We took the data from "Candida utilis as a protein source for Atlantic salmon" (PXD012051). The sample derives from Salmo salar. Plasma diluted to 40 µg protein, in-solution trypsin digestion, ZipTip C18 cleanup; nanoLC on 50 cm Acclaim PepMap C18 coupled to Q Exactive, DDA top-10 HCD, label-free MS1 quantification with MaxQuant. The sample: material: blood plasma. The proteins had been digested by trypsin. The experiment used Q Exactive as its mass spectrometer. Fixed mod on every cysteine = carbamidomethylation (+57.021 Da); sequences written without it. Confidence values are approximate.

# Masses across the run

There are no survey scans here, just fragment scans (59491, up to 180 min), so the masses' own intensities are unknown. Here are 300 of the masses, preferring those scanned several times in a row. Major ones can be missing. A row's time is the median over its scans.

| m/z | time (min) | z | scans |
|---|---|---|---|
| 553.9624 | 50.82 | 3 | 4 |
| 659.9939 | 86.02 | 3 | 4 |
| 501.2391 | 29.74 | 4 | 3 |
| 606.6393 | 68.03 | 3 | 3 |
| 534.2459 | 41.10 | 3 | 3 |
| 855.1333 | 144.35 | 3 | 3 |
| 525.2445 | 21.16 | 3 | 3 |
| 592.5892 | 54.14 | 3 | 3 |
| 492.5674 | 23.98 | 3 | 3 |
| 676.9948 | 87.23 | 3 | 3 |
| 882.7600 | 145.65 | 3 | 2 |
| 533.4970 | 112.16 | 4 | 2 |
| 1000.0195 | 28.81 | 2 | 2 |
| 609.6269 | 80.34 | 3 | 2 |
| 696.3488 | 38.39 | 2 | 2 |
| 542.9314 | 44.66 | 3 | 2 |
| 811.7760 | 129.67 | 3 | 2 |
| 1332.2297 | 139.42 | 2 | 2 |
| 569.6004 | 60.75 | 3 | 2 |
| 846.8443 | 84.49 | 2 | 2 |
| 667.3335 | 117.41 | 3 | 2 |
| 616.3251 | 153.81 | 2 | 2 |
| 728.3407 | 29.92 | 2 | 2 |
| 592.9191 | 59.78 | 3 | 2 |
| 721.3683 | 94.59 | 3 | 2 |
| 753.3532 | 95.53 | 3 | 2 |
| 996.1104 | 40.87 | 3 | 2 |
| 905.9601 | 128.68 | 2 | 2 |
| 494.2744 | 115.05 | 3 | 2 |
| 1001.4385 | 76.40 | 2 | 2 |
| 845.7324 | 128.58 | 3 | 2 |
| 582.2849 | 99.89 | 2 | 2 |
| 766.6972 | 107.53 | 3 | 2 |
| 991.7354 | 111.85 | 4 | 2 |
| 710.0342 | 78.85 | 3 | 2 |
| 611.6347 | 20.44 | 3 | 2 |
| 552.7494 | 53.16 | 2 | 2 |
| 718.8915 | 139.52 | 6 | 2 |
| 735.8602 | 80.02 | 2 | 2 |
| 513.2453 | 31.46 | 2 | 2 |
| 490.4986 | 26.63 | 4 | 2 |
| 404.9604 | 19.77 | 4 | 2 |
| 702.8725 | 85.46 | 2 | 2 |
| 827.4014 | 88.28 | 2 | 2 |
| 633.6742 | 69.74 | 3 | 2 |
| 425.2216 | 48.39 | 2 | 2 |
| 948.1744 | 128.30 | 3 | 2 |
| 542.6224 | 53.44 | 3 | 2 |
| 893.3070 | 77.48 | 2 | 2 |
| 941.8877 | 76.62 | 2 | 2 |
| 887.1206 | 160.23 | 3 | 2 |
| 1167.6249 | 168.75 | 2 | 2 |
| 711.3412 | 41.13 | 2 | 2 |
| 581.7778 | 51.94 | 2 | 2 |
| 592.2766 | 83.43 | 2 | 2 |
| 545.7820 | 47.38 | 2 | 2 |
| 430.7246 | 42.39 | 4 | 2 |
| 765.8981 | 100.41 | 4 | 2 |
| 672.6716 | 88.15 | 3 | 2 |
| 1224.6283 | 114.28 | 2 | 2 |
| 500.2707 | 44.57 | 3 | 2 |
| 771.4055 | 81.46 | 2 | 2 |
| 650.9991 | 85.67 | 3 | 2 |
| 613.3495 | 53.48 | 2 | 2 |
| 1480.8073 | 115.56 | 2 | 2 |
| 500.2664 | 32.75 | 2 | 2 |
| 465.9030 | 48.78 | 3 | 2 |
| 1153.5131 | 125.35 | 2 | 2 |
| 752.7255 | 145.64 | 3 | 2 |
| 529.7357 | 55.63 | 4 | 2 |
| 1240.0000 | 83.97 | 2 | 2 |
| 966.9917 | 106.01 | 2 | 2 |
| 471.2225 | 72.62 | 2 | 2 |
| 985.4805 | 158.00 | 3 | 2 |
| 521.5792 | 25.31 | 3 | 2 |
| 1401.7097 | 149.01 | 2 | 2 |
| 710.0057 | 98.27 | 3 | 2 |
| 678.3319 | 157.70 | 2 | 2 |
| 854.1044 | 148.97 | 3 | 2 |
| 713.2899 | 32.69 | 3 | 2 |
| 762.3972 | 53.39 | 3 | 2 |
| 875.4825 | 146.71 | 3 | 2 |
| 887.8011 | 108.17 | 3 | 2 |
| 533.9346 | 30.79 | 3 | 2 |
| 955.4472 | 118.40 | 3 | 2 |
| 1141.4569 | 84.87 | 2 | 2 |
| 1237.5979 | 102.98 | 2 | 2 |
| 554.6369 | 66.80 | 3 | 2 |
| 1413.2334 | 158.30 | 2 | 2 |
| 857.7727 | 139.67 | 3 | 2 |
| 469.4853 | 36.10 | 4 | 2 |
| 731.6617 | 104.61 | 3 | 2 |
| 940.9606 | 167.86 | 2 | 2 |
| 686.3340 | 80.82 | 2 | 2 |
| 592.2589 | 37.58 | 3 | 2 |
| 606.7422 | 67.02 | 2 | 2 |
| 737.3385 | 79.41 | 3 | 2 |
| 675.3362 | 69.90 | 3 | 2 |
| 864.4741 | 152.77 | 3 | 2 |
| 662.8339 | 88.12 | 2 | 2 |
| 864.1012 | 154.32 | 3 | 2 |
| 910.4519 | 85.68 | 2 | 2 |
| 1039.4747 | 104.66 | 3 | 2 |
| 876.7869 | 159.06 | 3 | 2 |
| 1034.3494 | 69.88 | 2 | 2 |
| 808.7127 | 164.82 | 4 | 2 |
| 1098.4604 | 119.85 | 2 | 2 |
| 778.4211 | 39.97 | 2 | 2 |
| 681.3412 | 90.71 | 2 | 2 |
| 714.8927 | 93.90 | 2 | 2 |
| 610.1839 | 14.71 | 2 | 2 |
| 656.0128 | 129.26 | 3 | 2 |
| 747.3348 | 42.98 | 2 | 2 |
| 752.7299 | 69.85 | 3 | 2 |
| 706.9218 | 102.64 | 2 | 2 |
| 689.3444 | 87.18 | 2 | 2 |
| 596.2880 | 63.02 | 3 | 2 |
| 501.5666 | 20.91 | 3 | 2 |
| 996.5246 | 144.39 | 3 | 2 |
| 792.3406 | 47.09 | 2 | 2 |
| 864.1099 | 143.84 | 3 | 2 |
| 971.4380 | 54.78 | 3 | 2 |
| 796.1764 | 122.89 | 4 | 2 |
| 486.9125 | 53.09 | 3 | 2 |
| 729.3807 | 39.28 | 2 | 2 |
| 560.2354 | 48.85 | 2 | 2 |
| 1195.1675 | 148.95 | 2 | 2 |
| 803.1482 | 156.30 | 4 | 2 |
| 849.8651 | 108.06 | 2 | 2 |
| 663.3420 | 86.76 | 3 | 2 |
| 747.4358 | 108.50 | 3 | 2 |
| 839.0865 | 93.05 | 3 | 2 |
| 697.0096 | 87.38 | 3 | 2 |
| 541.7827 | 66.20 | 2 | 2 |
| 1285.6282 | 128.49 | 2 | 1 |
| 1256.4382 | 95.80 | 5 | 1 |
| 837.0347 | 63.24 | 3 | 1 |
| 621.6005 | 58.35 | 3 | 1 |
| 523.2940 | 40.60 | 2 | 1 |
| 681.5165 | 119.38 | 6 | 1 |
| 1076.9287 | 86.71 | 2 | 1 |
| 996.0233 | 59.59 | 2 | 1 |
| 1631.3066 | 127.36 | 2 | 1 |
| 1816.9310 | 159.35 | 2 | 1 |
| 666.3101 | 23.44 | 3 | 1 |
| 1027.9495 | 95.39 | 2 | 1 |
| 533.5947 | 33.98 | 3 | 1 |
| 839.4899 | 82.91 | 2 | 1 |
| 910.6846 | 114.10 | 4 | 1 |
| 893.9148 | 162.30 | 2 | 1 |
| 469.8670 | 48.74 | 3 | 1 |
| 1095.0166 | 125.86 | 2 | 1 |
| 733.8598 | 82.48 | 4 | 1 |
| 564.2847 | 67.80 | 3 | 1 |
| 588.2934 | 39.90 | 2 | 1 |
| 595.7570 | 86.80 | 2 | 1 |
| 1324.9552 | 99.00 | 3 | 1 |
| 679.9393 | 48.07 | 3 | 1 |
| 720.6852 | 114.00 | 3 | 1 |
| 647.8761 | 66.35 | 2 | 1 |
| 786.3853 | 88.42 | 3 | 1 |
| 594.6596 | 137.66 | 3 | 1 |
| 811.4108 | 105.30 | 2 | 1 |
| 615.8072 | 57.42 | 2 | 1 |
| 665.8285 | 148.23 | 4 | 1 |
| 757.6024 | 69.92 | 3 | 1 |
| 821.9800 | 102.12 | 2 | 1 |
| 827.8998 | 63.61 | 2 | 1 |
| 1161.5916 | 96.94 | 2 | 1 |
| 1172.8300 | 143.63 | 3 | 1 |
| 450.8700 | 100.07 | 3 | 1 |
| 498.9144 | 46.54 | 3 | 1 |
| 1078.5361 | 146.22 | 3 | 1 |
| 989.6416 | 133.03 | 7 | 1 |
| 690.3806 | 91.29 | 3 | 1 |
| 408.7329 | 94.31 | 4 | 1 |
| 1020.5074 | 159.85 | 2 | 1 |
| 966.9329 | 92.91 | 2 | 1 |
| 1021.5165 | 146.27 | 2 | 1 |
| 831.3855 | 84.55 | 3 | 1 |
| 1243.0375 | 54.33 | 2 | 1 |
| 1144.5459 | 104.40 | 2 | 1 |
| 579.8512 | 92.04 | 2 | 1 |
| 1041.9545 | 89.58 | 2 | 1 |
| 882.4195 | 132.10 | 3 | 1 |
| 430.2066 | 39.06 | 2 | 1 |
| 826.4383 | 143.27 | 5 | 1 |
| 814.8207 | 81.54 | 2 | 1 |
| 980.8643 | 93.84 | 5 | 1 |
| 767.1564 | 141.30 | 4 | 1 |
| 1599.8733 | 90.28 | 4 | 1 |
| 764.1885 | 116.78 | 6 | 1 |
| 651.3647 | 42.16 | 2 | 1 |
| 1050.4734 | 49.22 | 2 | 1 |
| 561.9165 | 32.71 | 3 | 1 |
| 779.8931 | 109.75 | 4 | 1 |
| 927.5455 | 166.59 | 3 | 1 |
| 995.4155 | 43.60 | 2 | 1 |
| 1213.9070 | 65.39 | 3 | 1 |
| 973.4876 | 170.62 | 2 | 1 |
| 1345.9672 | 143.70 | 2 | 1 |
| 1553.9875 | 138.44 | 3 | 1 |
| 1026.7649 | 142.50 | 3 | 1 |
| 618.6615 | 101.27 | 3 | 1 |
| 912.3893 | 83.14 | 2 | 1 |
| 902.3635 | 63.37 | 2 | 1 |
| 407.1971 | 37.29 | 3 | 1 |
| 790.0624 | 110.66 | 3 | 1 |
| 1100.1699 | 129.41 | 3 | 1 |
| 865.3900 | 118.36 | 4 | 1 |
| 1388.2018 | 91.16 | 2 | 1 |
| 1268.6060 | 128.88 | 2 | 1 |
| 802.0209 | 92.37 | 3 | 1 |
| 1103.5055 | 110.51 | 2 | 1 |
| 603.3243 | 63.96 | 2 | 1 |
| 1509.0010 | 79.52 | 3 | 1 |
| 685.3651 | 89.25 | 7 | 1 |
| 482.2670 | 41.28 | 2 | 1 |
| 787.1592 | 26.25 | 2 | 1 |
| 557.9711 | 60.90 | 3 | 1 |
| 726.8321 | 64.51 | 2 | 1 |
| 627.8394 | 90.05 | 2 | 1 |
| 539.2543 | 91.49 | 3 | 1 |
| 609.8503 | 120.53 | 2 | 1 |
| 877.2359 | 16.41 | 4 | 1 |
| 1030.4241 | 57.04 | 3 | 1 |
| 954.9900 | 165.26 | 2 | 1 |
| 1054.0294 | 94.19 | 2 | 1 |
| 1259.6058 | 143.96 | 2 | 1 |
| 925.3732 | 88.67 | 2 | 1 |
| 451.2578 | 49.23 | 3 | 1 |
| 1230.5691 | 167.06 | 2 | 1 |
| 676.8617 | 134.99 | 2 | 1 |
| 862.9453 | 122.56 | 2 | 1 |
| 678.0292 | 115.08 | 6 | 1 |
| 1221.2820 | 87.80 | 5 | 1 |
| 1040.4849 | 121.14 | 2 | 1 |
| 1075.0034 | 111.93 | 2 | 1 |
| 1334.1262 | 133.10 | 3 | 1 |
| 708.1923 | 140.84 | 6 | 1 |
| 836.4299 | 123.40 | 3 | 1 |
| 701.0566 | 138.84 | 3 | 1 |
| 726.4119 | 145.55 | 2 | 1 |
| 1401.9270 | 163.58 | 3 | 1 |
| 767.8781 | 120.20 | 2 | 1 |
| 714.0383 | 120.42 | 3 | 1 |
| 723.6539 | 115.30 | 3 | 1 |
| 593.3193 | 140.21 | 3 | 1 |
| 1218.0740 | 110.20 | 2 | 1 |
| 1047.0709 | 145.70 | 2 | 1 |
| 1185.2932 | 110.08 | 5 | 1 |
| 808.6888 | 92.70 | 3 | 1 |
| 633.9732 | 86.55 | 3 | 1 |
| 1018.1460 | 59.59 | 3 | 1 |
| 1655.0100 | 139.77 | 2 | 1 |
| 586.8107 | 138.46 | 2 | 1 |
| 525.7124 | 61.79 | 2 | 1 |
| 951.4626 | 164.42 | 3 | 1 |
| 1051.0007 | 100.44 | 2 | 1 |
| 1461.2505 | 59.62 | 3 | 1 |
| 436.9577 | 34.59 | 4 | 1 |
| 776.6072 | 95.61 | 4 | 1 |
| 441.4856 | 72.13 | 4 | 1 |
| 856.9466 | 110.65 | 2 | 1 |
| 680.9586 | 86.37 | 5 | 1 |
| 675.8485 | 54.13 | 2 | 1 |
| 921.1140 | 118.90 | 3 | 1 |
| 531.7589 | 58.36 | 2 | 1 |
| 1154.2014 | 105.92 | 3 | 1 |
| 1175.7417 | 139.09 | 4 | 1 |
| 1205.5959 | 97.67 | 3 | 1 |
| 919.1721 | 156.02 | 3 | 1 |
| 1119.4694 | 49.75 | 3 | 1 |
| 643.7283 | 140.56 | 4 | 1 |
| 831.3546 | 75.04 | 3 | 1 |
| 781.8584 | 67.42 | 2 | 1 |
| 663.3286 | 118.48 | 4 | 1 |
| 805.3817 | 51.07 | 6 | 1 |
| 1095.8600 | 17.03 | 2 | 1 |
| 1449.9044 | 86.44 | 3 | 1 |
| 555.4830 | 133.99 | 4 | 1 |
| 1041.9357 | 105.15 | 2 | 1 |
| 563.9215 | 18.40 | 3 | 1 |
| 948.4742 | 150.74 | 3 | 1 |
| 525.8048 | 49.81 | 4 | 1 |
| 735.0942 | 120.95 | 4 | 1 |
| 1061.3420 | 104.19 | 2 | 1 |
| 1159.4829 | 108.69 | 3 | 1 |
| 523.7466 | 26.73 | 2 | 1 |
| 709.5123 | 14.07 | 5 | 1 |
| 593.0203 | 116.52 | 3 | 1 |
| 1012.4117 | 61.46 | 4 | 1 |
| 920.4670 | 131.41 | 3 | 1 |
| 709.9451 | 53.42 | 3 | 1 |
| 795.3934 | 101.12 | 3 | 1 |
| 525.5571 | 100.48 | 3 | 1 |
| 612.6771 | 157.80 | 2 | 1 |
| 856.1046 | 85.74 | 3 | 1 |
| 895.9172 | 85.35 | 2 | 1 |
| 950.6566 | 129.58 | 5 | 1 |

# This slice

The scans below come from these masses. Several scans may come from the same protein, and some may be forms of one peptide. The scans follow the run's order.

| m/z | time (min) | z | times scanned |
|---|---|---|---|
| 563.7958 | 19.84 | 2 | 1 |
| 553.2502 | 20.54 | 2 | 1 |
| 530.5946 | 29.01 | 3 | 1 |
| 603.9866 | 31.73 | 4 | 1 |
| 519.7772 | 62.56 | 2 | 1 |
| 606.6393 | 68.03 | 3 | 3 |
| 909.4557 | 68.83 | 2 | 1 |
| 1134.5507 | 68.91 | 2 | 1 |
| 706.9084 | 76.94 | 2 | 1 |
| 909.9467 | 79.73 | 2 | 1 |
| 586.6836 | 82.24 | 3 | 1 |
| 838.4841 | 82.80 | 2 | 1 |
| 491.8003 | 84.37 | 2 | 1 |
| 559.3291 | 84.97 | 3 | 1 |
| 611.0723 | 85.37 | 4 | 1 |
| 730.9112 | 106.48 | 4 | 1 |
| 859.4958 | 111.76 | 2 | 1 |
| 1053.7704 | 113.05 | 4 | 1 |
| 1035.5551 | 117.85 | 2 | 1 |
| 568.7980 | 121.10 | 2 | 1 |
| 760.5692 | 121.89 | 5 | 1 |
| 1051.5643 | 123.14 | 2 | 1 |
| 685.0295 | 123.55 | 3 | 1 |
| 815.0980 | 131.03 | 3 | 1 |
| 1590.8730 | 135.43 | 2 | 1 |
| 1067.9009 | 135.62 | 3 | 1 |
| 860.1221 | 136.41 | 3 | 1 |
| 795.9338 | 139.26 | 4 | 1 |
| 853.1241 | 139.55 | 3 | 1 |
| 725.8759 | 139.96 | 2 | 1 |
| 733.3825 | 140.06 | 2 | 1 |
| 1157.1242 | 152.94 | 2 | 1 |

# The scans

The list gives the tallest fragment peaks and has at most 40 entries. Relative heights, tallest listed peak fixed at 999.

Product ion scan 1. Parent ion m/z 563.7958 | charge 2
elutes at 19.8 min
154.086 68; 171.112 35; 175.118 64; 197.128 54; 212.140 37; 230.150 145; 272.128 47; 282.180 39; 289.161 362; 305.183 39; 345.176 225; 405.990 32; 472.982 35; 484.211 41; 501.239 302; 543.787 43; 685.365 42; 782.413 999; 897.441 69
Peak assignments: 175.118 [y1]; 289.161 [y2]; 501.239 [y4]; 685.365 [y6]; 782.413 [y7]; 897.441 [y8]; 230.150 [b2]; 345.176 [b3]; 484.211 [y4-NH3]; 212.140 [b2-H2O]; 282.180 [int(PAI)]
Leading candidate: TKDPAIPDNR, 0.99

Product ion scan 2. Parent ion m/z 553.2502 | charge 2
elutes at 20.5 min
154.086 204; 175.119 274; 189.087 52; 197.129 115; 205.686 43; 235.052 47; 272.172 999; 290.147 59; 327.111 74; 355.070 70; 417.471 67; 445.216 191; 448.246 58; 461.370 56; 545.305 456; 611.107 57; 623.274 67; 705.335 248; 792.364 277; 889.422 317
Peak assignments: 175.119 [y1]; 448.246 [y4]; 545.305 [y5]; 705.335 [y6]; 792.364 [y7]; 889.422 [y8]; 445.216 [y8^2]; 189.087 [a2]; 197.129 [int(PV)]
Leading candidate: TDPSCPVSSR, 0.99

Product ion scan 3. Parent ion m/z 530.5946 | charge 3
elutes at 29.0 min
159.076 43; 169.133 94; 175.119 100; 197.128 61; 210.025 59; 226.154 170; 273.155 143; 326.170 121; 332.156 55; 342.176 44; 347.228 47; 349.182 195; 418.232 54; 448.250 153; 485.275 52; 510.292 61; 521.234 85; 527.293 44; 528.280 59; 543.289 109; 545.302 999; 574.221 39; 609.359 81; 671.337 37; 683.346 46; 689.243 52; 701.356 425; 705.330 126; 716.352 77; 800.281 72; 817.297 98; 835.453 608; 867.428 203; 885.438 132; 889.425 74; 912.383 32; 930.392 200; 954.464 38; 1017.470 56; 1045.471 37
Compared with scan 2, this peptide measures about 484.28 Da heavier. Recurring here: that scan's y1, y4, y5, y6 and y8.
Peak assignments: 175.119 [y1]; 349.182 [y3]; 448.250 [y4]; 545.302 [y5]; 273.155 [y5^2]; 705.330 [y6]; 889.425 [y8]; 716.352 [y13^2]; 159.076 [b2]; 701.356 [b7]; 885.438 [b9]; 1045.471 [b10]; 332.156 [y3-NH3]; 527.293 [y5-H2O]; 528.280 [y5-NH3]; 683.346 [b7-H2O]; 342.176 [b7-H2O^2]; 867.428 [b9-H2O]; 1017.470 [a10]; 169.133 [int(PV-CO)]; 197.128 [int(PV)]
Leading candidate: GTGIRTDPSCPVSSR, 0.99

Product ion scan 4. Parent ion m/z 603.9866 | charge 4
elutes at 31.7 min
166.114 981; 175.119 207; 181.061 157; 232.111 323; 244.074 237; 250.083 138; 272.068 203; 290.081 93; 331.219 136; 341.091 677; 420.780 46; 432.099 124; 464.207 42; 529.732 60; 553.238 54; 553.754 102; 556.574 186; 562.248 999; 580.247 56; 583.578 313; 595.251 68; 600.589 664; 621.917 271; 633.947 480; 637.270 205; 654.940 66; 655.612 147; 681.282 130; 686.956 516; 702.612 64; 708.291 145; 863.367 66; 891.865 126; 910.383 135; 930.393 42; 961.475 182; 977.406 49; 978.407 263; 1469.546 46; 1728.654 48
Peak assignments: 175.119 [y1]; 331.219 [y2]; 166.114 [y2^2]; 464.207 [y7^2]; 529.732 [y8^2]; 580.247 [y9^2]; 637.270 [y10^2]; 583.578 [y14^3]; 621.917 [y15^3]; 654.940 [y16^3]; 708.291 [y17^3]; 290.081 [b2]; 910.383 [y7-NH3]; 272.068 [b2-H2O]; 432.099 [b3-H2O]
Leading candidate: ECCVDGM(ox)RDNTMGYTCDRR at M+1, 0.99

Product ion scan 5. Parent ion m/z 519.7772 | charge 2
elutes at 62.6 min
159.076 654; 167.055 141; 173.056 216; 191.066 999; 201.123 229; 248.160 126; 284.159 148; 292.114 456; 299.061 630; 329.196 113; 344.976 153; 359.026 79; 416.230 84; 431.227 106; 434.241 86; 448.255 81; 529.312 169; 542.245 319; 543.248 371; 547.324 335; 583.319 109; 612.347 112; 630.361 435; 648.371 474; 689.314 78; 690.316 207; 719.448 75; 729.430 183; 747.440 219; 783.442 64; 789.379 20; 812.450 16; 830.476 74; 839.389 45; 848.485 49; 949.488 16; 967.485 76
Peak assignments: 191.066 [y2]; 292.114 [y3]; 434.241 [b4]; 547.324 [b5]; 648.371 [b6]; 747.440 [b7]; 848.485 [b8]; 173.056 [y2-H2O]; 329.196 [b3-H2O]; 416.230 [b4-H2O]; 529.312 [b5-H2O]; 630.361 [b6-H2O]; 729.430 [b7-H2O]; 830.476 [b8-H2O]; 719.448 [a7]; 159.076 [int(TG)]; 201.123 [int(SL)]
Leading candidate: KAFSLTVTGD, 0.99

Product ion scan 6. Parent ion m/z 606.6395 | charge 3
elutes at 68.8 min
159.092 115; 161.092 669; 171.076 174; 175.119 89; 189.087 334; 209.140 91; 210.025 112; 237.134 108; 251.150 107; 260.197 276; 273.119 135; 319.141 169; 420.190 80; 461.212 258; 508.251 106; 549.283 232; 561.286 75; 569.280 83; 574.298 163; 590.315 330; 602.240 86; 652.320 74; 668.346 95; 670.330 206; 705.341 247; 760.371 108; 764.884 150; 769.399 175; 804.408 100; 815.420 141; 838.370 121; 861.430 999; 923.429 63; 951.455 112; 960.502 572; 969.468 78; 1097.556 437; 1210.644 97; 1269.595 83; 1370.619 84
Peak assignments: 260.197 [y2]; 590.315 [y5]; 705.341 [y6]; 804.408 [y7]; 861.430 [y8]; 960.502 [y9]; 1097.556 [y10]; 549.283 [y10^2]; 1210.644 [y11]; 764.884 [y14^2]; 815.420 [y15^2]; 189.087 [b2]; 171.076 [b2-H2O]; 161.092 [a2]; 209.140 [int(HV-CO)]; 237.134 [int(HV)]; 251.150 [int(LH)]; 273.119 [int(TGN)]; 319.141 [int(GNF)]; 420.190 [int(TGNF)]
Leading candidate: TSTGNFLHVGVDSNELK, 0.99

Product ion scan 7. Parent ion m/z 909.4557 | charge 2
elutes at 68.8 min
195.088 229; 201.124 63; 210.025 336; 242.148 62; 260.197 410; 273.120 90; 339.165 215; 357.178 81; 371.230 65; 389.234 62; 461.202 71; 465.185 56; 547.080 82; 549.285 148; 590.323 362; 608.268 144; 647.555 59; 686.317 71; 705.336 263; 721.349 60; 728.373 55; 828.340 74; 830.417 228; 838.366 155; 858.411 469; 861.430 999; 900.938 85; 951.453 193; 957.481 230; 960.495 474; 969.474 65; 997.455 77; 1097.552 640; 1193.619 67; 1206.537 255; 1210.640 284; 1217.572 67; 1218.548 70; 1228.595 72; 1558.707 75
The same neutral mass as scan 6, in a different charge state and at about the same time. Recurring here: that scan's y2, y5, y6, y8, y9, y10, y10^2 and y11.
Peak assignments: 260.197 [y2]; 389.234 [y3]; 590.323 [y5]; 705.336 [y6]; 861.430 [y8]; 960.495 [y9]; 1097.552 [y10]; 549.285 [y10^2]; 1210.640 [y11]; 461.202 [b5]; 608.268 [b6]; 721.349 [b7]; 858.411 [b8]; 957.481 [b9]; 1228.595 [b12]; 1558.707 [b15]; 371.230 [y3-H2O]; 1193.619 [y11-NH3]; 997.455 [b10-NH3]; 830.417 [a8]; 900.938 [p-NH3^2]; 273.120 [int(TGN)]; 339.165 [int(NEL-H2O)]; 357.178 [int(NEL)]
Leading candidate: TSTGNFLHVGVDSNELK, 0.99

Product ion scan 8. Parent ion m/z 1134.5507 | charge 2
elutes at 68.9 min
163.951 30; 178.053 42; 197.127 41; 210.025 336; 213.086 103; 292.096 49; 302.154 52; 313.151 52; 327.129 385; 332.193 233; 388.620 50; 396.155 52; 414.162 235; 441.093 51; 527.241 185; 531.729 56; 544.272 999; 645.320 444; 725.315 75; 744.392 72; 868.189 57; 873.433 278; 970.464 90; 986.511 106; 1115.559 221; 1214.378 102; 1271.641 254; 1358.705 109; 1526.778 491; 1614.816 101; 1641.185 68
Peak assignments: 332.193 [y3]; 544.272 [y5]; 645.320 [y6]; 744.392 [y7]; 873.433 [y8]; 986.511 [y9]; 1115.559 [y10]; 1271.641 [y12]; 1526.778 [y15]; 970.464 [y19^2]; 527.241 [y5-NH3]; 197.127 [b2-H2O]; 725.315 [b7-NH3]; 213.086 [int(PD)]; 313.151 [int(TNP)]; 327.129 [int(NPD)]; 414.162 [int(PDNS)]
Leading candidate: ITNPDNSPASGVEIEVTPDNAK, 0.99

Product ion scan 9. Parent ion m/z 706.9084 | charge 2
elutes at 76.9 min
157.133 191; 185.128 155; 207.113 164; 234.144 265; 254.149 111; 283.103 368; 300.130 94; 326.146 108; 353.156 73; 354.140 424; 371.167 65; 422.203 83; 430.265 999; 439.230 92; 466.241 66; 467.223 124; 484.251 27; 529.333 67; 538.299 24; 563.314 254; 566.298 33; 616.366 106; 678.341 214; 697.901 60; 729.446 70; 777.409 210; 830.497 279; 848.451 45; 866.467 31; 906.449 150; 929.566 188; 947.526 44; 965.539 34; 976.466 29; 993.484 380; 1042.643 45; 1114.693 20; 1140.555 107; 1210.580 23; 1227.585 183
Peak assignments: 234.144 [y2]; 430.265 [y4]; 529.333 [y5]; 616.366 [y6]; 729.446 [y7]; 830.497 [y8]; 929.566 [y9]; 1042.643 [y10]; 300.130 [b3]; 371.167 [b4]; 484.251 [b5]; 283.103 [b3-NH3]; 353.156 [b4-H2O]; 354.140 [b4-NH3]; 466.241 [b5-H2O]; 467.223 [b5-NH3]; 566.298 [b6-NH3]; 866.467 [b9-H2O]; 965.539 [b10-H2O]; 697.901 [p-H2O^2]
Leading candidate: QGNALVTLSVPVSK, 0.99
Further peaks fit a co-eluting peptide: ALSFSEVDSTSLR (2+, m/z 706.36): 185.128 [b2]; 563.314 [y5]; 678.341 [y6]; 777.409 [y7]; 906.449 [y8]; 993.484 [y9]; 1140.555 [y10]; 1227.585 [y11]

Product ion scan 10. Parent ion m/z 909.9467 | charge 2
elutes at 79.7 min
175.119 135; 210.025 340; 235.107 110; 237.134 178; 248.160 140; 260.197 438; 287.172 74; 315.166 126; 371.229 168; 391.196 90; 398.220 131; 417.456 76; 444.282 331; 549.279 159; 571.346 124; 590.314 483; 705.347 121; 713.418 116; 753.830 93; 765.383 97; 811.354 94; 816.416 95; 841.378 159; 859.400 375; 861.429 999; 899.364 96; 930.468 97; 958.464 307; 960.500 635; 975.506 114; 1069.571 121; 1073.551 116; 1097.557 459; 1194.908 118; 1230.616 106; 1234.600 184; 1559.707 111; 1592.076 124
Against scan 7, this peptide measures about 0.98 Da heavier. Recurring here: scan 7's y2, y5, y6, y8, y9, y10 and y10^2. Moved by the same mass: that scan's b8 to 859.400, b9 to 958.464, b15 to 1559.707.
Peak assignments: 260.197 [y2]; 590.314 [y5]; 705.347 [y6]; 861.429 [y8]; 960.500 [y9]; 1097.557 [y10]; 549.279 [y10^2]; 765.383 [y14^2]; 859.400 [b8]; 958.464 [b9]; 1559.707 [b15]; 371.229 [y3-H2O]; 841.378 [b8-H2O]; 930.468 [a9]; 237.134 [int(HV)]; 398.220 [int(FLH)]
Leading candidate: TSTGN(deam)FLHVGVDSNELK, 0.80; or something else, 0.20

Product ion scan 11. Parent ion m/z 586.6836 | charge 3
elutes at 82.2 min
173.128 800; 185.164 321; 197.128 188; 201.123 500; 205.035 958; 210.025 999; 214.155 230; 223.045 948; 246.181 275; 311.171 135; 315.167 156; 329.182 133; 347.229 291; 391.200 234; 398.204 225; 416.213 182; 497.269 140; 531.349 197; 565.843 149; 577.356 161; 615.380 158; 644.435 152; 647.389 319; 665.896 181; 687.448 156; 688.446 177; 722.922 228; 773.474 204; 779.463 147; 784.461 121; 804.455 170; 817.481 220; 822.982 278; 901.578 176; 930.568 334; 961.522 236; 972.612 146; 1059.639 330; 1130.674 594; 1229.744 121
Peak assignments: 246.181 [y2]; 347.229 [y3]; 531.349 [y5]; 644.435 [y6]; 773.474 [y7]; 901.578 [y8]; 972.612 [y9]; 1059.639 [y10]; 1130.674 [y11]; 565.843 [y11^2]; 1229.744 [y12]; 615.380 [y12^2]; 665.896 [y13^2]; 722.922 [y14^2]; 779.463 [y15^2]; 822.982 [y16^2]; 201.123 [b2]; 173.128 [a2]; 311.171 [int(LNT-H2O)]; 315.167 [int(SLN)]; 329.182 [int(LNT)]; 416.213 [int(SLNT)]
Leading candidate: ISLNTVASAKELAITVK, 0.99

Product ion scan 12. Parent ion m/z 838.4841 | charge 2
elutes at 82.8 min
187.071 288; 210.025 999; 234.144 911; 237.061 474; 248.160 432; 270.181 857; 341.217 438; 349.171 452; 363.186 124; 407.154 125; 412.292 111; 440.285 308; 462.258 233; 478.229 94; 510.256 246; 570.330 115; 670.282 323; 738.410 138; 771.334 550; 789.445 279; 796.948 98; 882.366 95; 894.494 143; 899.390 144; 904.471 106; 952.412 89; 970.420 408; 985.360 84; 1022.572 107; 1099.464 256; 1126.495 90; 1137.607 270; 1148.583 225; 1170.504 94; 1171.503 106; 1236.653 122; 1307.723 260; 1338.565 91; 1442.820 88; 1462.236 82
Peak assignments: 234.144 [y2]; 349.171 [y3]; 462.258 [y4]; 738.410 [y6]; 894.494 [y8]; 1022.572 [y9]; 1137.607 [y10]; 1307.723 [y12]; 270.181 [b3]; 440.285 [b5]; 1442.820 [b14]; 412.292 [a5]; 341.217 [int(GLVA)]
Leading candidate: VGLVAVDKGVYILN(deam)SK, 0.99

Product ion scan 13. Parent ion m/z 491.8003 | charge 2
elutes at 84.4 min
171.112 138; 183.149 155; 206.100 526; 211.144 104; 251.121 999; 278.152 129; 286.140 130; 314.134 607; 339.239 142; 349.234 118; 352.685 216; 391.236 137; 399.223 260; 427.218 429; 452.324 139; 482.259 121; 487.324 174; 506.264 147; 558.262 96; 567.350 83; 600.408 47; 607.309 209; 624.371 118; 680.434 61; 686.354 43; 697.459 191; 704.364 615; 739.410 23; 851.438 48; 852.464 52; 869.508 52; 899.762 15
Peak assignments: 487.324 [y4]; 600.408 [y5]; 697.459 [y6]; 349.234 [y6^2]; 869.508 [y8]; 171.112 [b2]; 286.140 [b3]; 624.371 [b6]; 680.434 [y6-NH3]
Leading candidate: IGDPIKINL, 0.99

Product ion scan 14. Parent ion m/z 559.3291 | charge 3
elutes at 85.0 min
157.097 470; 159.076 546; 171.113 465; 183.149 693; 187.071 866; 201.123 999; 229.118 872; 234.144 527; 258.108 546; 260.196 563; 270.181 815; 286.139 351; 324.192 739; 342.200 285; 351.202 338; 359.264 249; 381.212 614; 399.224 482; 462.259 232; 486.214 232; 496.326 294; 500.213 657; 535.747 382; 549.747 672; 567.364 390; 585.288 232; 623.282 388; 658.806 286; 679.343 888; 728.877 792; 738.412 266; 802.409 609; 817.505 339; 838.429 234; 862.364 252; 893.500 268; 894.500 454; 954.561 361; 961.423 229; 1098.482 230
Same neutral mass as scan 12, at another charge, but 2 min later. Recurring here: scan 12's b3, y2, y4, y6 and y8.
Peak assignments: 234.144 [y2]; 462.259 [y4]; 738.412 [y6]; 894.500 [y8]; 157.097 [b2]; 270.181 [b3]
Leading candidate: VGLVAVDKGVYILN(deam)SK, 0.65; or something else, 0.35

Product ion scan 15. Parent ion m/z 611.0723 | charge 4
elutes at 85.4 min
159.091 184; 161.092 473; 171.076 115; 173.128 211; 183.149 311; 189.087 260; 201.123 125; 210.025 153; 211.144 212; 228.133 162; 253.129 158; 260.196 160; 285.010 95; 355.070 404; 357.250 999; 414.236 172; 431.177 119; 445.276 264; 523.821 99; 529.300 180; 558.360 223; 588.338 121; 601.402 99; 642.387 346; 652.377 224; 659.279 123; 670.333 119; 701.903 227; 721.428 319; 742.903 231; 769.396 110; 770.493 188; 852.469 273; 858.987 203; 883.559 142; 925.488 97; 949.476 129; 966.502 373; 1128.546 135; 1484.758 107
Peak assignments: 260.196 [y2]; 357.250 [y3]; 529.300 [y5]; 642.387 [y6]; 883.559 [y8]; 742.903 [y14^2]; 189.087 [b2]; 228.133 [y4-NH3^2]; 171.076 [b2-H2O]; 161.092 [a2]; 414.236 [int(KIGD)]
Leading candidate: TSTGNFLHVGVDSNELKIGDPIK, 0.90
Further peaks fit a co-eluting peptide: AALNMYIAQVK (2+, m/z 611.34): 445.276 [y4]; 558.360 [y5]; 721.428 [y6]; 852.469 [y7]; 966.502 [y8]

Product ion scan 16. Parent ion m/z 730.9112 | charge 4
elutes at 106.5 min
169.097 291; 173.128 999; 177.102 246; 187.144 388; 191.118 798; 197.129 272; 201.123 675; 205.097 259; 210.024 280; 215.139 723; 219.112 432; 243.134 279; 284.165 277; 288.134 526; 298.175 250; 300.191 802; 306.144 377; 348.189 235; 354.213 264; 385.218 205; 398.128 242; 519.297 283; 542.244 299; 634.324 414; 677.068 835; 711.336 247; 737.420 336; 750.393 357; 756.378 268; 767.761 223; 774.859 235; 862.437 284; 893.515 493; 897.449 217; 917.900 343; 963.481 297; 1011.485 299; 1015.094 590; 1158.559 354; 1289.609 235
Peak assignments: 348.189 [y3]; 737.420 [y6]; 893.515 [y8]; 767.761 [y23^3]; 219.112 [b2]; 306.144 [b3]; 288.134 [b3-H2O]; 191.118 [a2]; 354.213 [int(PGAK)]
Leading candidate: AFSLTVTGDPGAKVGLVAVDKGVYILNSK at M+1, 0.60; or something else, 0.40

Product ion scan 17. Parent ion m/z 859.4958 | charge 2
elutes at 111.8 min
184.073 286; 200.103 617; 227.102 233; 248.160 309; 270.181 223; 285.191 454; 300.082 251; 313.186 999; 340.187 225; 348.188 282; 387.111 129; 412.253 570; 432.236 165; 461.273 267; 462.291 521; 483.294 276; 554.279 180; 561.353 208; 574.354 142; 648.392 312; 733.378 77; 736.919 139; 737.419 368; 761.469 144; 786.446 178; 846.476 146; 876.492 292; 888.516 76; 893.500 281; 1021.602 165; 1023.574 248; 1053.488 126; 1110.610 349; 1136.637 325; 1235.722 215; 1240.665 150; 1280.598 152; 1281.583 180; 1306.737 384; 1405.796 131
Peak assignments: 348.188 [y3]; 461.273 [y4]; 574.354 [y5]; 737.419 [y6]; 893.500 [y8]; 1021.602 [y9]; 1136.637 [y10]; 1306.737 [y12]; 1405.796 [y13]; 200.103 [b2]; 313.186 [b3]; 412.253 [b4]; 483.294 [b5]; 786.446 [b15^2]; 876.492 [y8-NH3]; 285.191 [a3]; 270.181 [int(GLV)]
Leading candidate: (carb)-VGLVAVDKGVYILNSK, 0.90

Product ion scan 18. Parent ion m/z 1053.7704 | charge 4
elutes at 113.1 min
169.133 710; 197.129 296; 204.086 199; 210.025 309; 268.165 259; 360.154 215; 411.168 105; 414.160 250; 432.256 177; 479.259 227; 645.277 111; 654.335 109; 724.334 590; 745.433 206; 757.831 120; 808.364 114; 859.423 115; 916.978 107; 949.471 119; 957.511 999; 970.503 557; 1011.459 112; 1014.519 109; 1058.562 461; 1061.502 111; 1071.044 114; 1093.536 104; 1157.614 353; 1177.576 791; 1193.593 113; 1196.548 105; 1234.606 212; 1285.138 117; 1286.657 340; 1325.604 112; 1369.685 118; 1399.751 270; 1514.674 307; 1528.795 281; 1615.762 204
Peak assignments: 432.256 [y4]; 745.433 [y7]; 957.511 [y9]; 479.259 [y9^2]; 1058.562 [y10]; 1157.614 [y11]; 1286.657 [y12]; 1399.751 [y13]; 1528.795 [y14]; 970.503 [y19^2]; 1071.044 [y21^2]; 724.334 [b6]; 1093.536 [b19^2]; 1514.674 [b13-NH3]; 360.154 [int(PFD)]; 414.160 [int(PDNS)]
Leading candidate: YFKPGMPFDVSVYITNPDNSPASGVEIEVTPDNAKGVTR, 0.90

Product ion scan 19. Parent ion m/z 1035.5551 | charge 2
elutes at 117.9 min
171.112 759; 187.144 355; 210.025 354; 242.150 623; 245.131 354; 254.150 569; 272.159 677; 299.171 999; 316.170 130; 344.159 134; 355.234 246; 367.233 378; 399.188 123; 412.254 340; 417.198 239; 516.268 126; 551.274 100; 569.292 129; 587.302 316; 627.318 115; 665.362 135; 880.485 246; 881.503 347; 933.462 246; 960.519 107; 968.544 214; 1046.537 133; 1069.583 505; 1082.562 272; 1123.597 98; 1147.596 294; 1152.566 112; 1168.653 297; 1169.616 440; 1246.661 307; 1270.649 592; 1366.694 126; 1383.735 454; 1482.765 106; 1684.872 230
Peak assignments: 665.362 [y6]; 880.485 [y8]; 1082.562 [y10]; 1169.616 [y11]; 1270.649 [y12]; 1383.735 [y13]; 1684.872 [y16]; 171.112 [b2]; 272.159 [b3]; 587.302 [b6]; 1152.566 [y11-NH3]; 627.318 [y12-NH3^2]; 1366.694 [y13-NH3]; 254.150 [b3-H2O]; 367.233 [b4-H2O]; 569.292 [b6-H2O]; 242.150 [int(GLA)]; 417.198 [int(TISD)]
Leading candidate: AVTISDVITSMASKYNGLAK at M+1, 0.99

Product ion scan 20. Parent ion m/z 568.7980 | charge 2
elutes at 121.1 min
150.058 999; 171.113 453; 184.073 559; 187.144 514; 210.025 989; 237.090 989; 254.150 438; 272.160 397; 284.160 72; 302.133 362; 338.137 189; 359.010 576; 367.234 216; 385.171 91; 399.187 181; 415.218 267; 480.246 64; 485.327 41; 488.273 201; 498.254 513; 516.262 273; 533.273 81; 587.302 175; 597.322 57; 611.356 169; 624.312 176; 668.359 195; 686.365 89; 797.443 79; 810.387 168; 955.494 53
Peak assignments: 150.058 [y1]; 237.090 [y2]; 338.137 [y3]; 171.113 [b2]; 272.160 [b3]; 587.302 [b6]; 686.365 [b7]; 254.150 [b3-H2O]; 367.234 [b4-H2O]; 668.359 [b7-H2O]; 302.133 [int(SDV)]; 415.218 [int(ISDV)]
Leading candidate: AVTISDVITSM, 0.99

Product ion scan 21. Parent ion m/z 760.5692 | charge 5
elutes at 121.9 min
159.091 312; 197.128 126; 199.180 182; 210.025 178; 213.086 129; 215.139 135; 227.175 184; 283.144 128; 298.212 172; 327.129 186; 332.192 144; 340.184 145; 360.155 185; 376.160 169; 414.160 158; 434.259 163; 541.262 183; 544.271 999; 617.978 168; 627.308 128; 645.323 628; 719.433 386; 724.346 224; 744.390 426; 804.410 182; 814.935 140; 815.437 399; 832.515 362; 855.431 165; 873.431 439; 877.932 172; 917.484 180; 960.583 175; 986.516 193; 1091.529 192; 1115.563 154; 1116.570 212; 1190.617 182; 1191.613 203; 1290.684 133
Against scan 18, this peptide measures about 413.24 Da lighter. Shared peaks include that scan's b6. Shifted by that mass: that scan's y7 to 332.192 (y3 here), y9 to 544.271 (y5 here), y10 to 645.323 (y6 here), y12 to 873.431 (y8 here), y13 to 986.516 (y9 here).
Peak assignments: 332.192 [y3]; 544.271 [y5]; 645.323 [y6]; 744.390 [y7]; 873.431 [y8]; 986.516 [y9]; 1115.563 [y10]; 724.346 [b6]; 627.308 [y6-H2O]; 855.431 [y8-H2O]; 283.144 [a2]; 327.129 [int(NPD)]; 360.155 [int(PFD)]; 414.160 [int(PDNS)]; 541.262 [int(PASGVE)]; 1116.570 [y10 isotope]
Leading candidate: YFKPGMPFDVSVYITNPDNSPASGVEIEVTPDNAK, 0.60; or something else, 0.40

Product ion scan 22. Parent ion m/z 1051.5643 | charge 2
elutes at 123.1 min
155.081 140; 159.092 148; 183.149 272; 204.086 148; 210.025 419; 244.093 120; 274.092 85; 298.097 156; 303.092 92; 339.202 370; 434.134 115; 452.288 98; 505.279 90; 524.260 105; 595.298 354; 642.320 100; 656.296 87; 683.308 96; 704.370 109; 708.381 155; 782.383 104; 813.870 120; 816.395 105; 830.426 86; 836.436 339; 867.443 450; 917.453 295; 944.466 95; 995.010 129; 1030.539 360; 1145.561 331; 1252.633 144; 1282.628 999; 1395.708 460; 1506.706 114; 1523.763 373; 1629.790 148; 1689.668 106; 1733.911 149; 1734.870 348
Peak assignments: 816.395 [y6]; 917.453 [y7]; 1030.539 [y8]; 1145.561 [y9]; 1282.628 [y10]; 1395.708 [y11]; 1523.763 [y12]; 1733.911 [y14]; 867.443 [y14^2]; 995.010 [y17^2]; 505.279 [y4-NH3]; 782.383 [b14-NH3^2]; 155.081 [int(GP)]; 339.202 [int(PIQ)]; 452.288 [int(PIQI)]; 704.370 [int(PIQIHD)]
Leading candidate: LGPTPIQIHDLTYMFLSR, 0.99

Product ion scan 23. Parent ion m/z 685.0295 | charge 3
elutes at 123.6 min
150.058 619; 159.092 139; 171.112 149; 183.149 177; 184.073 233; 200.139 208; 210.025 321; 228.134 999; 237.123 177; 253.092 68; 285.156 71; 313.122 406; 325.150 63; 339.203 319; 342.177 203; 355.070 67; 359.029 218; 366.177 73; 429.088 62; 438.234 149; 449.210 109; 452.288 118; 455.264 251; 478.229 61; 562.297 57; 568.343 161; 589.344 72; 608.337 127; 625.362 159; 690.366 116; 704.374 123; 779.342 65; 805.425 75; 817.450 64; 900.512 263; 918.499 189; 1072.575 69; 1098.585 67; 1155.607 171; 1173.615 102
Peak assignments: 150.058 [y1]; 313.122 [y2]; 779.342 [y6]; 228.134 [b2]; 455.264 [b4]; 568.343 [b5]; 625.362 [b6]; 438.234 [b4-NH3]; 608.337 [b6-NH3]; 200.139 [a2]; 171.112 [int(LG)]; 253.092 [int(HD)]; 285.156 [int(NLG)]; 339.203 [int(PIQ)]; 342.177 [int(NLN)]; 366.177 [int(IHD)]; 452.288 [int(PIQI)]; 589.344 [int(PIQIH)]; 704.374 [int(PIQIHD)]
Leading candidate: INLNLGPTPIQIHDLTYM, 0.85; or something else, 0.15

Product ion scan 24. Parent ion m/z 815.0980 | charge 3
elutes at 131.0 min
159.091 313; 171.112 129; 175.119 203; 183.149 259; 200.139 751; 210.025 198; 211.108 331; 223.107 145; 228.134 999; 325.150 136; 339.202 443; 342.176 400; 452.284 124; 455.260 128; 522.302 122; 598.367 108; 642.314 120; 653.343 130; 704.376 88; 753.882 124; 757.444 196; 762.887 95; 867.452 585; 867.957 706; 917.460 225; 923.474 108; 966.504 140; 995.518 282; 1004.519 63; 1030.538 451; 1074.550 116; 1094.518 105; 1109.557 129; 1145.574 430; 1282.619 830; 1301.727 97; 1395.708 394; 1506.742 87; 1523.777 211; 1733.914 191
Against scan 22, this peptide measures about 341.16 Da heavier. Recurring here: scan 22's y7, y8, y9, y10, y11, y12, y14 and y14^2.
Peak assignments: 175.119 [y1]; 522.302 [y4]; 653.343 [y5]; 917.460 [y7]; 1030.538 [y8]; 1145.574 [y9]; 1282.619 [y10]; 1395.708 [y11]; 1523.777 [y12]; 1733.914 [y14]; 867.452 [y14^2]; 966.504 [y16^2]; 228.134 [b2]; 342.176 [b3]; 455.260 [b4]; 1506.742 [y12-NH3]; 753.882 [y12-NH3^2]; 211.108 [b2-NH3]; 325.150 [b3-NH3]; 200.139 [a2]; 171.112 [int(LG)]; 339.202 [int(PIQ)]; 452.284 [int(PIQI)]; 704.376 [int(PIQIHD)]; 867.957 [y14^2 isotope]
Leading candidate: NLNLGPTPIQIHDLTYMFLSR, 0.99

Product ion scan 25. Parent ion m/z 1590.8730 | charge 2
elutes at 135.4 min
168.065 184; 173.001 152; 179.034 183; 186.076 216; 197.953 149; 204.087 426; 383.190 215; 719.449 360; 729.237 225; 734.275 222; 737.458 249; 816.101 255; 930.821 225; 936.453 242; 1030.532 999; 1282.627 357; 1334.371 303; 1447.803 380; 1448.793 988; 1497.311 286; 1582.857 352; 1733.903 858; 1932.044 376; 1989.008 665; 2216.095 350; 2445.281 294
Peak assignments: 1030.532 [y8]; 1282.627 [y10]; 1733.903 [y14]; 1989.008 [y17]; 1447.803 [y25^2]; 383.190 [b4]; 737.458 [b7]; 719.449 [b7-H2O]
Leading candidate: IGDPIKINLNLGPTPIQIHDLTYMFLSR at M+1, 0.90

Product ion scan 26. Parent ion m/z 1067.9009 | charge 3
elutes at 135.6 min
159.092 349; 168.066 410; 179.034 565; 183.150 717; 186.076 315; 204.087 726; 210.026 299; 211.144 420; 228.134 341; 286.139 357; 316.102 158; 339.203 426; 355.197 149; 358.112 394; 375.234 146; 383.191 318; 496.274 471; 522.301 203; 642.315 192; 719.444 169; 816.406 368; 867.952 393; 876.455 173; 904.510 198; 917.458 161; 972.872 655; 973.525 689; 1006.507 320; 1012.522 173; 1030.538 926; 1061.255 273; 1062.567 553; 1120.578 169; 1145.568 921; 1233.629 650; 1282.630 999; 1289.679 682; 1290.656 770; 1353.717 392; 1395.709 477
Peak assignments: nothing assigned
Leading candidate: no confident match

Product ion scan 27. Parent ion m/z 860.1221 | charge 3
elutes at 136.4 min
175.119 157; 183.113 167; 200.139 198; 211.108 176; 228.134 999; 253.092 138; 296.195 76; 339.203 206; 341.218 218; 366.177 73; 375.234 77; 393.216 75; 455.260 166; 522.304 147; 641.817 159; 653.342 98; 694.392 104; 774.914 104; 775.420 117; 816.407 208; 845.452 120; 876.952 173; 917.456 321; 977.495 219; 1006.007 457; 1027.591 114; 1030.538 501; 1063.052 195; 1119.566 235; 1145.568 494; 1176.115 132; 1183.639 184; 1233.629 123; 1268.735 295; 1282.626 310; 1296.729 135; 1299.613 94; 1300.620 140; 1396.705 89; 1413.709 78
Peak assignments: nothing assigned
Leading candidate: unidentified

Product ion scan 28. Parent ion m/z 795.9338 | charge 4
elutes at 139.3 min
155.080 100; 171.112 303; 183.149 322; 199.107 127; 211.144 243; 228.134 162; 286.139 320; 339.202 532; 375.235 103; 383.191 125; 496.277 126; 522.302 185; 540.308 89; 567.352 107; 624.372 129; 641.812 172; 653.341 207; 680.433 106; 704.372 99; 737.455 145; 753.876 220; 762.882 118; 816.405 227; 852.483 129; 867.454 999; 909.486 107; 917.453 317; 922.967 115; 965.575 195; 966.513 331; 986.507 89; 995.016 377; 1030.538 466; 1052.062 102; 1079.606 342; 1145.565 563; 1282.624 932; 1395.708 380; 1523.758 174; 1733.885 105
Compared with scan 24, the neutral mass is about 737.43 Da heavier. The peaks in common include scan 24's y7, y8, y9, y10, y11, y12, y14^2 and y16^2. Moved by the same mass: that scan's b3 to 1079.606 (b10 here).
Peak assignments: 375.235 [y3]; 522.302 [y4]; 653.341 [y5]; 816.405 [y6]; 917.453 [y7]; 1030.538 [y8]; 1145.565 [y9]; 1282.624 [y10]; 641.812 [y10^2]; 1395.708 [y11]; 1523.758 [y12]; 867.454 [y14^2]; 966.513 [y16^2]; 995.016 [y17^2]; 171.112 [b2]; 286.139 [b3]; 383.191 [b4]; 496.277 [b5]; 624.372 [b6]; 737.455 [b7]; 852.483 [b8]; 1079.606 [b10]; 540.308 [b10^2]; 753.876 [y12-NH3^2]; 986.507 [y17-NH3^2]; 155.080 [int(GP)]; 183.149 [int(PI-CO)]; 199.107 [int(PT)]; 211.144 [int(PI)]; 228.134 [int(LN)]; 339.202 [int(PIQ)]; 567.352 [int(PIKIN(deam))]; 680.433 [int(PIKIN(deam)L)]; 704.372 [int(PIQIHD)]
Leading candidate: IGDPIKIN(deam)LNLGPTPIQIHDLTYMFLSR, 0.98

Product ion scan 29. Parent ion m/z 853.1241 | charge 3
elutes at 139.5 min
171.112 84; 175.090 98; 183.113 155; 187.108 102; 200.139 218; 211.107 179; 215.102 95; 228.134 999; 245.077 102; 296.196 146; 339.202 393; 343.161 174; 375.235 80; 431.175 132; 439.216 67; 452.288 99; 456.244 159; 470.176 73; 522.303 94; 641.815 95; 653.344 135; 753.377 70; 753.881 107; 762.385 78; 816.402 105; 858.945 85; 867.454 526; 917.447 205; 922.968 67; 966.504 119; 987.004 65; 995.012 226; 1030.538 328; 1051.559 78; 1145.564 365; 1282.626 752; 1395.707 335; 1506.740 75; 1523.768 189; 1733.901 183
Relative to scan 28, the neutral mass is about 623.36 Da lighter. Recurring here: that scan's y9, y10, y10^2, y11, y12, y14^2, y16^2 and y17^2. Moved by the same mass: scan 28's b10 to 456.244 (b4 here).
Peak assignments: 375.235 [y3]; 522.303 [y4]; 653.344 [y5]; 816.402 [y6]; 917.447 [y7]; 1030.538 [y8]; 1145.564 [y9]; 1282.626 [y10]; 641.815 [y10^2]; 1395.707 [y11]; 1523.768 [y12]; 762.385 [y12^2]; 1733.901 [y14]; 867.454 [y14^2]; 966.504 [y16^2]; 995.012 [y17^2]; 1051.559 [y18^2]; 228.134 [b2]; 456.244 [b4]; 1506.740 [y12-NH3]; 753.377 [y12-H2O^2]; 858.945 [y14-NH3^2]; 211.107 [b2-NH3]; 439.216 [b4-NH3]; 200.139 [a2]; 171.112 [int(LG)]; 339.202 [int(PIQ)]; 343.161 [int(NLN(deam))]; 452.288 [int(PIQI)]; 753.881 [y12-H2O^2 isotope]
Leading candidate: INLN(deam)LGPTPIQIHDLTYMFLSR, 0.95

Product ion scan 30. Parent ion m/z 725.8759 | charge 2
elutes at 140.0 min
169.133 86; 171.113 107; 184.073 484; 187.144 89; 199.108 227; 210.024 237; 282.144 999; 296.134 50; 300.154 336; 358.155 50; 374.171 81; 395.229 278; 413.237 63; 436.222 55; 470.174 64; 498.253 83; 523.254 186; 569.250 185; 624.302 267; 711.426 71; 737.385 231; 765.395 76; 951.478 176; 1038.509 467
Peak assignments: 436.222 [y4]; 523.254 [y5]; 624.302 [y6]; 737.385 [y7]; 951.478 [y9]; 1038.509 [y10]; 199.108 [b2]; 300.154 [b3]; 413.237 [b4]; 282.144 [b3-H2O]; 395.229 [b4-H2O]; 171.113 [a2]
Leading candidate: (fo)-AVTISDVITSMASK, 0.85; or something else, 0.15

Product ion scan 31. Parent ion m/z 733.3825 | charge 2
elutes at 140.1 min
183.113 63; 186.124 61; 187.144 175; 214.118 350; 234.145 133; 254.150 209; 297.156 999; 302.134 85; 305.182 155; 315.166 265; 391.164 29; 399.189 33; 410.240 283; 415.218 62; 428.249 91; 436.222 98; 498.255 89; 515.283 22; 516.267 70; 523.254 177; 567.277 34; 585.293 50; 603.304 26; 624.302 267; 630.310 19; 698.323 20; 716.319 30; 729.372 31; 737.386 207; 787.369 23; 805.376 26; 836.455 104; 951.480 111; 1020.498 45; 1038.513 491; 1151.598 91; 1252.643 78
Relative to scan 30, this peptide measures about 15.01 Da heavier. Shared peaks include scan 30's y4, y5, y6, y7, y9 and y10. Moved by the same mass: that scan's b2 to 214.118, b3 to 315.166, b4 to 428.249.
Peak assignments: 234.145 [y2]; 305.182 [y3]; 436.222 [y4]; 523.254 [y5]; 624.302 [y6]; 737.386 [y7]; 836.455 [y8]; 951.480 [y9]; 1038.513 [y10]; 1151.598 [y11]; 1252.643 [y12]; 214.118 [b2]; 315.166 [b3]; 428.249 [b4]; 515.283 [b5]; 630.310 [b6]; 729.372 [b7]; 1020.498 [y10-H2O]; 297.156 [b3-H2O]; 410.240 [b4-H2O]; 186.124 [a2]; 302.134 [int(SDV)]; 391.164 [int(TSMA)]; 415.218 [int(ISDV)]
Leading candidate: (carb)-AVTISDVITSMASK, 0.80; or something else, 0.20

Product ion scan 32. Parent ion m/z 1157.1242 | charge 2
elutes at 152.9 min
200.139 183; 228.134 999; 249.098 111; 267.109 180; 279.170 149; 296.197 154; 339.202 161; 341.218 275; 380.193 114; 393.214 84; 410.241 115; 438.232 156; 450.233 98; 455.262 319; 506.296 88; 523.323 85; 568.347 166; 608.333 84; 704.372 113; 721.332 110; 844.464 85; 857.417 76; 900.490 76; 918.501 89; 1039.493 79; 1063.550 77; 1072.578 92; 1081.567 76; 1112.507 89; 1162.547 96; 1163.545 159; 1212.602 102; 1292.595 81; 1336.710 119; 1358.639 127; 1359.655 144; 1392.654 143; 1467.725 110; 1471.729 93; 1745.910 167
Against scan 23, this peptide measures about 260.17 Da heavier. The peaks in common include scan 23's b2, b4 and b5. Moved by the same mass: scan 23's y6 to 1039.493 (y8 here).
Peak assignments: 279.170 [y2]; 1039.493 [y8]; 228.134 [b2]; 341.218 [b3]; 455.262 [b4]; 568.347 [b5]; 438.232 [b4-NH3]; 200.139 [a2]; 339.202 [int(PIQ)]; 704.372 [int(PIQIHD)]
Leading candidate: INLNLGPTPIQIHDLTYMFL, 0.90

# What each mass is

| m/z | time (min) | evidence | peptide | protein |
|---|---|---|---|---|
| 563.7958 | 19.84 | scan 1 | TKDPAIPDNR | Complement C3 (A0A1S3QRL5) |
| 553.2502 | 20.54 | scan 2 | TDPSCPVSSR | Complement C3 (A0A1S3QRL5) |
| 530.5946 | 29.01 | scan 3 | GTGIRTDPSCPVSSR | Complement C3 (A0A1S3QRL5) |
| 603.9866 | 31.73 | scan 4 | ECCVDGM(ox)RDNTMGYTCDRR at M+1 | Complement C3 (A0A1S3QRL5) |
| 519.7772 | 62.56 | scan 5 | KAFSLTVTGD | Complement C3 (A0A1S3QRL5) |
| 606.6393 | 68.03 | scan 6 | TSTGNFLHVGVDSNELK | Complement C3 (A0A1S3QRL5) |
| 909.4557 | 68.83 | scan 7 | TSTGNFLHVGVDSNELK | Complement C3 (A0A1S3QRL5) |
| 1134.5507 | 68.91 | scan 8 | ITNPDNSPASGVEIEVTPDNAK | Complement C3 (A0A1S3QRL5) |
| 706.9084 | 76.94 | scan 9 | QGNALVTLSVPVSK | Complement C3 (A0A1S3QRL5) |
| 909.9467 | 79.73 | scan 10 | TSTGN(deam)FLHVGVDSNELK (uncertain) | Complement C3 (A0A1S3QRL5), if the peptide is right |
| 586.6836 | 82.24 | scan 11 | ISLNTVASAKELAITVK | Complement C3 (A0A1S3QRL5) |
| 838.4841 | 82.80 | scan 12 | VGLVAVDKGVYILN(deam)SK | Complement C3 (A0A1S3QRL5) |
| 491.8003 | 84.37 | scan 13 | IGDPIKINL | Complement C3 (A0A1S3QRL5) |
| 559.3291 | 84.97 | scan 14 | VGLVAVDKGVYILN(deam)SK (uncertain) | Complement C3 (A0A1S3QRL5), if the peptide is right |
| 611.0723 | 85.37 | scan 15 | TSTGNFLHVGVDSNELKIGDPIK | Complement C3 (A0A1S3QRL5) |
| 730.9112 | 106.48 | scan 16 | AFSLTVTGDPGAKVGLVAVDKGVYILNSK at M+1 (uncertain) | Complement C3 (A0A1S3QRL5), if the peptide is right |
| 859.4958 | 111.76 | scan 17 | (carb)-VGLVAVDKGVYILNSK | Complement C3 (A0A1S3QRL5) |
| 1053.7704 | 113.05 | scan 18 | YFKPGMPFDVSVYITNPDNSPASGVEIEVTPDNAKGVTR | Complement C3 (A0A1S3QRL5) |
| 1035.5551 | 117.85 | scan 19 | AVTISDVITSMASKYNGLAK at M+1 | Complement C3 (A0A1S3QRL5) |
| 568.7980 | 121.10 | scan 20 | AVTISDVITSM | Complement C3 (A0A1S3QRL5) |
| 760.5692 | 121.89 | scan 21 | YFKPGMPFDVSVYITNPDNSPASGVEIEVTPDNAK (uncertain) | Complement C3 (A0A1S3QRL5), if the peptide is right |
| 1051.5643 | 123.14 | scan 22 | LGPTPIQIHDLTYMFLSR | Complement C3 (A0A1S3QRL5) |
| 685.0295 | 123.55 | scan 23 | INLNLGPTPIQIHDLTYM | Complement C3 (A0A1S3QRL5) |
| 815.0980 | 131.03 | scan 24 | NLNLGPTPIQIHDLTYMFLSR | Complement C3 (A0A1S3QRL5) |
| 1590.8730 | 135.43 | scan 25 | IGDPIKINLNLGPTPIQIHDLTYMFLSR at M+1 | Complement C3 (A0A1S3QRL5) |
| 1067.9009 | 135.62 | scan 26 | unknown | - |
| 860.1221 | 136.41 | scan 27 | unknown | - |
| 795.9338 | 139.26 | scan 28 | IGDPIKIN(deam)LNLGPTPIQIHDLTYMFLSR | Complement C3 (A0A1S3QRL5) |
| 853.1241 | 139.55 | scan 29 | INLN(deam)LGPTPIQIHDLTYMFLSR | Complement C3 (A0A1S3QRL5) |
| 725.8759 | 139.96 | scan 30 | (fo)-AVTISDVITSMASK | Complement C3 (A0A1S3QRL5) |
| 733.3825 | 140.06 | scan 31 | (carb)-AVTISDVITSMASK (uncertain) | Complement C3 (A0A1S3QRL5), if the peptide is right |
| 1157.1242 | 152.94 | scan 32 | INLNLGPTPIQIHDLTYMFL | Complement C3 (A0A1S3QRL5) |

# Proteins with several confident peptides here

- Scans 1, 2, 3, 4, 5, 6, 7, 8, 9, 11, 12, 13, 15, 17, 18, 19, 20, 22, 23, 24, 25, 28, 29, 30 and 32: 22 peptides of Complement C3 (LOC106595495, A0A1S3QRL5). These scans cover residues 376-414, 421-447, 460-504, 516-529, 580-589, 594-609, 654-668 and 672-710 of its 1664 residues. Scans 10, 14, 16, 21 and 31 may belong here too.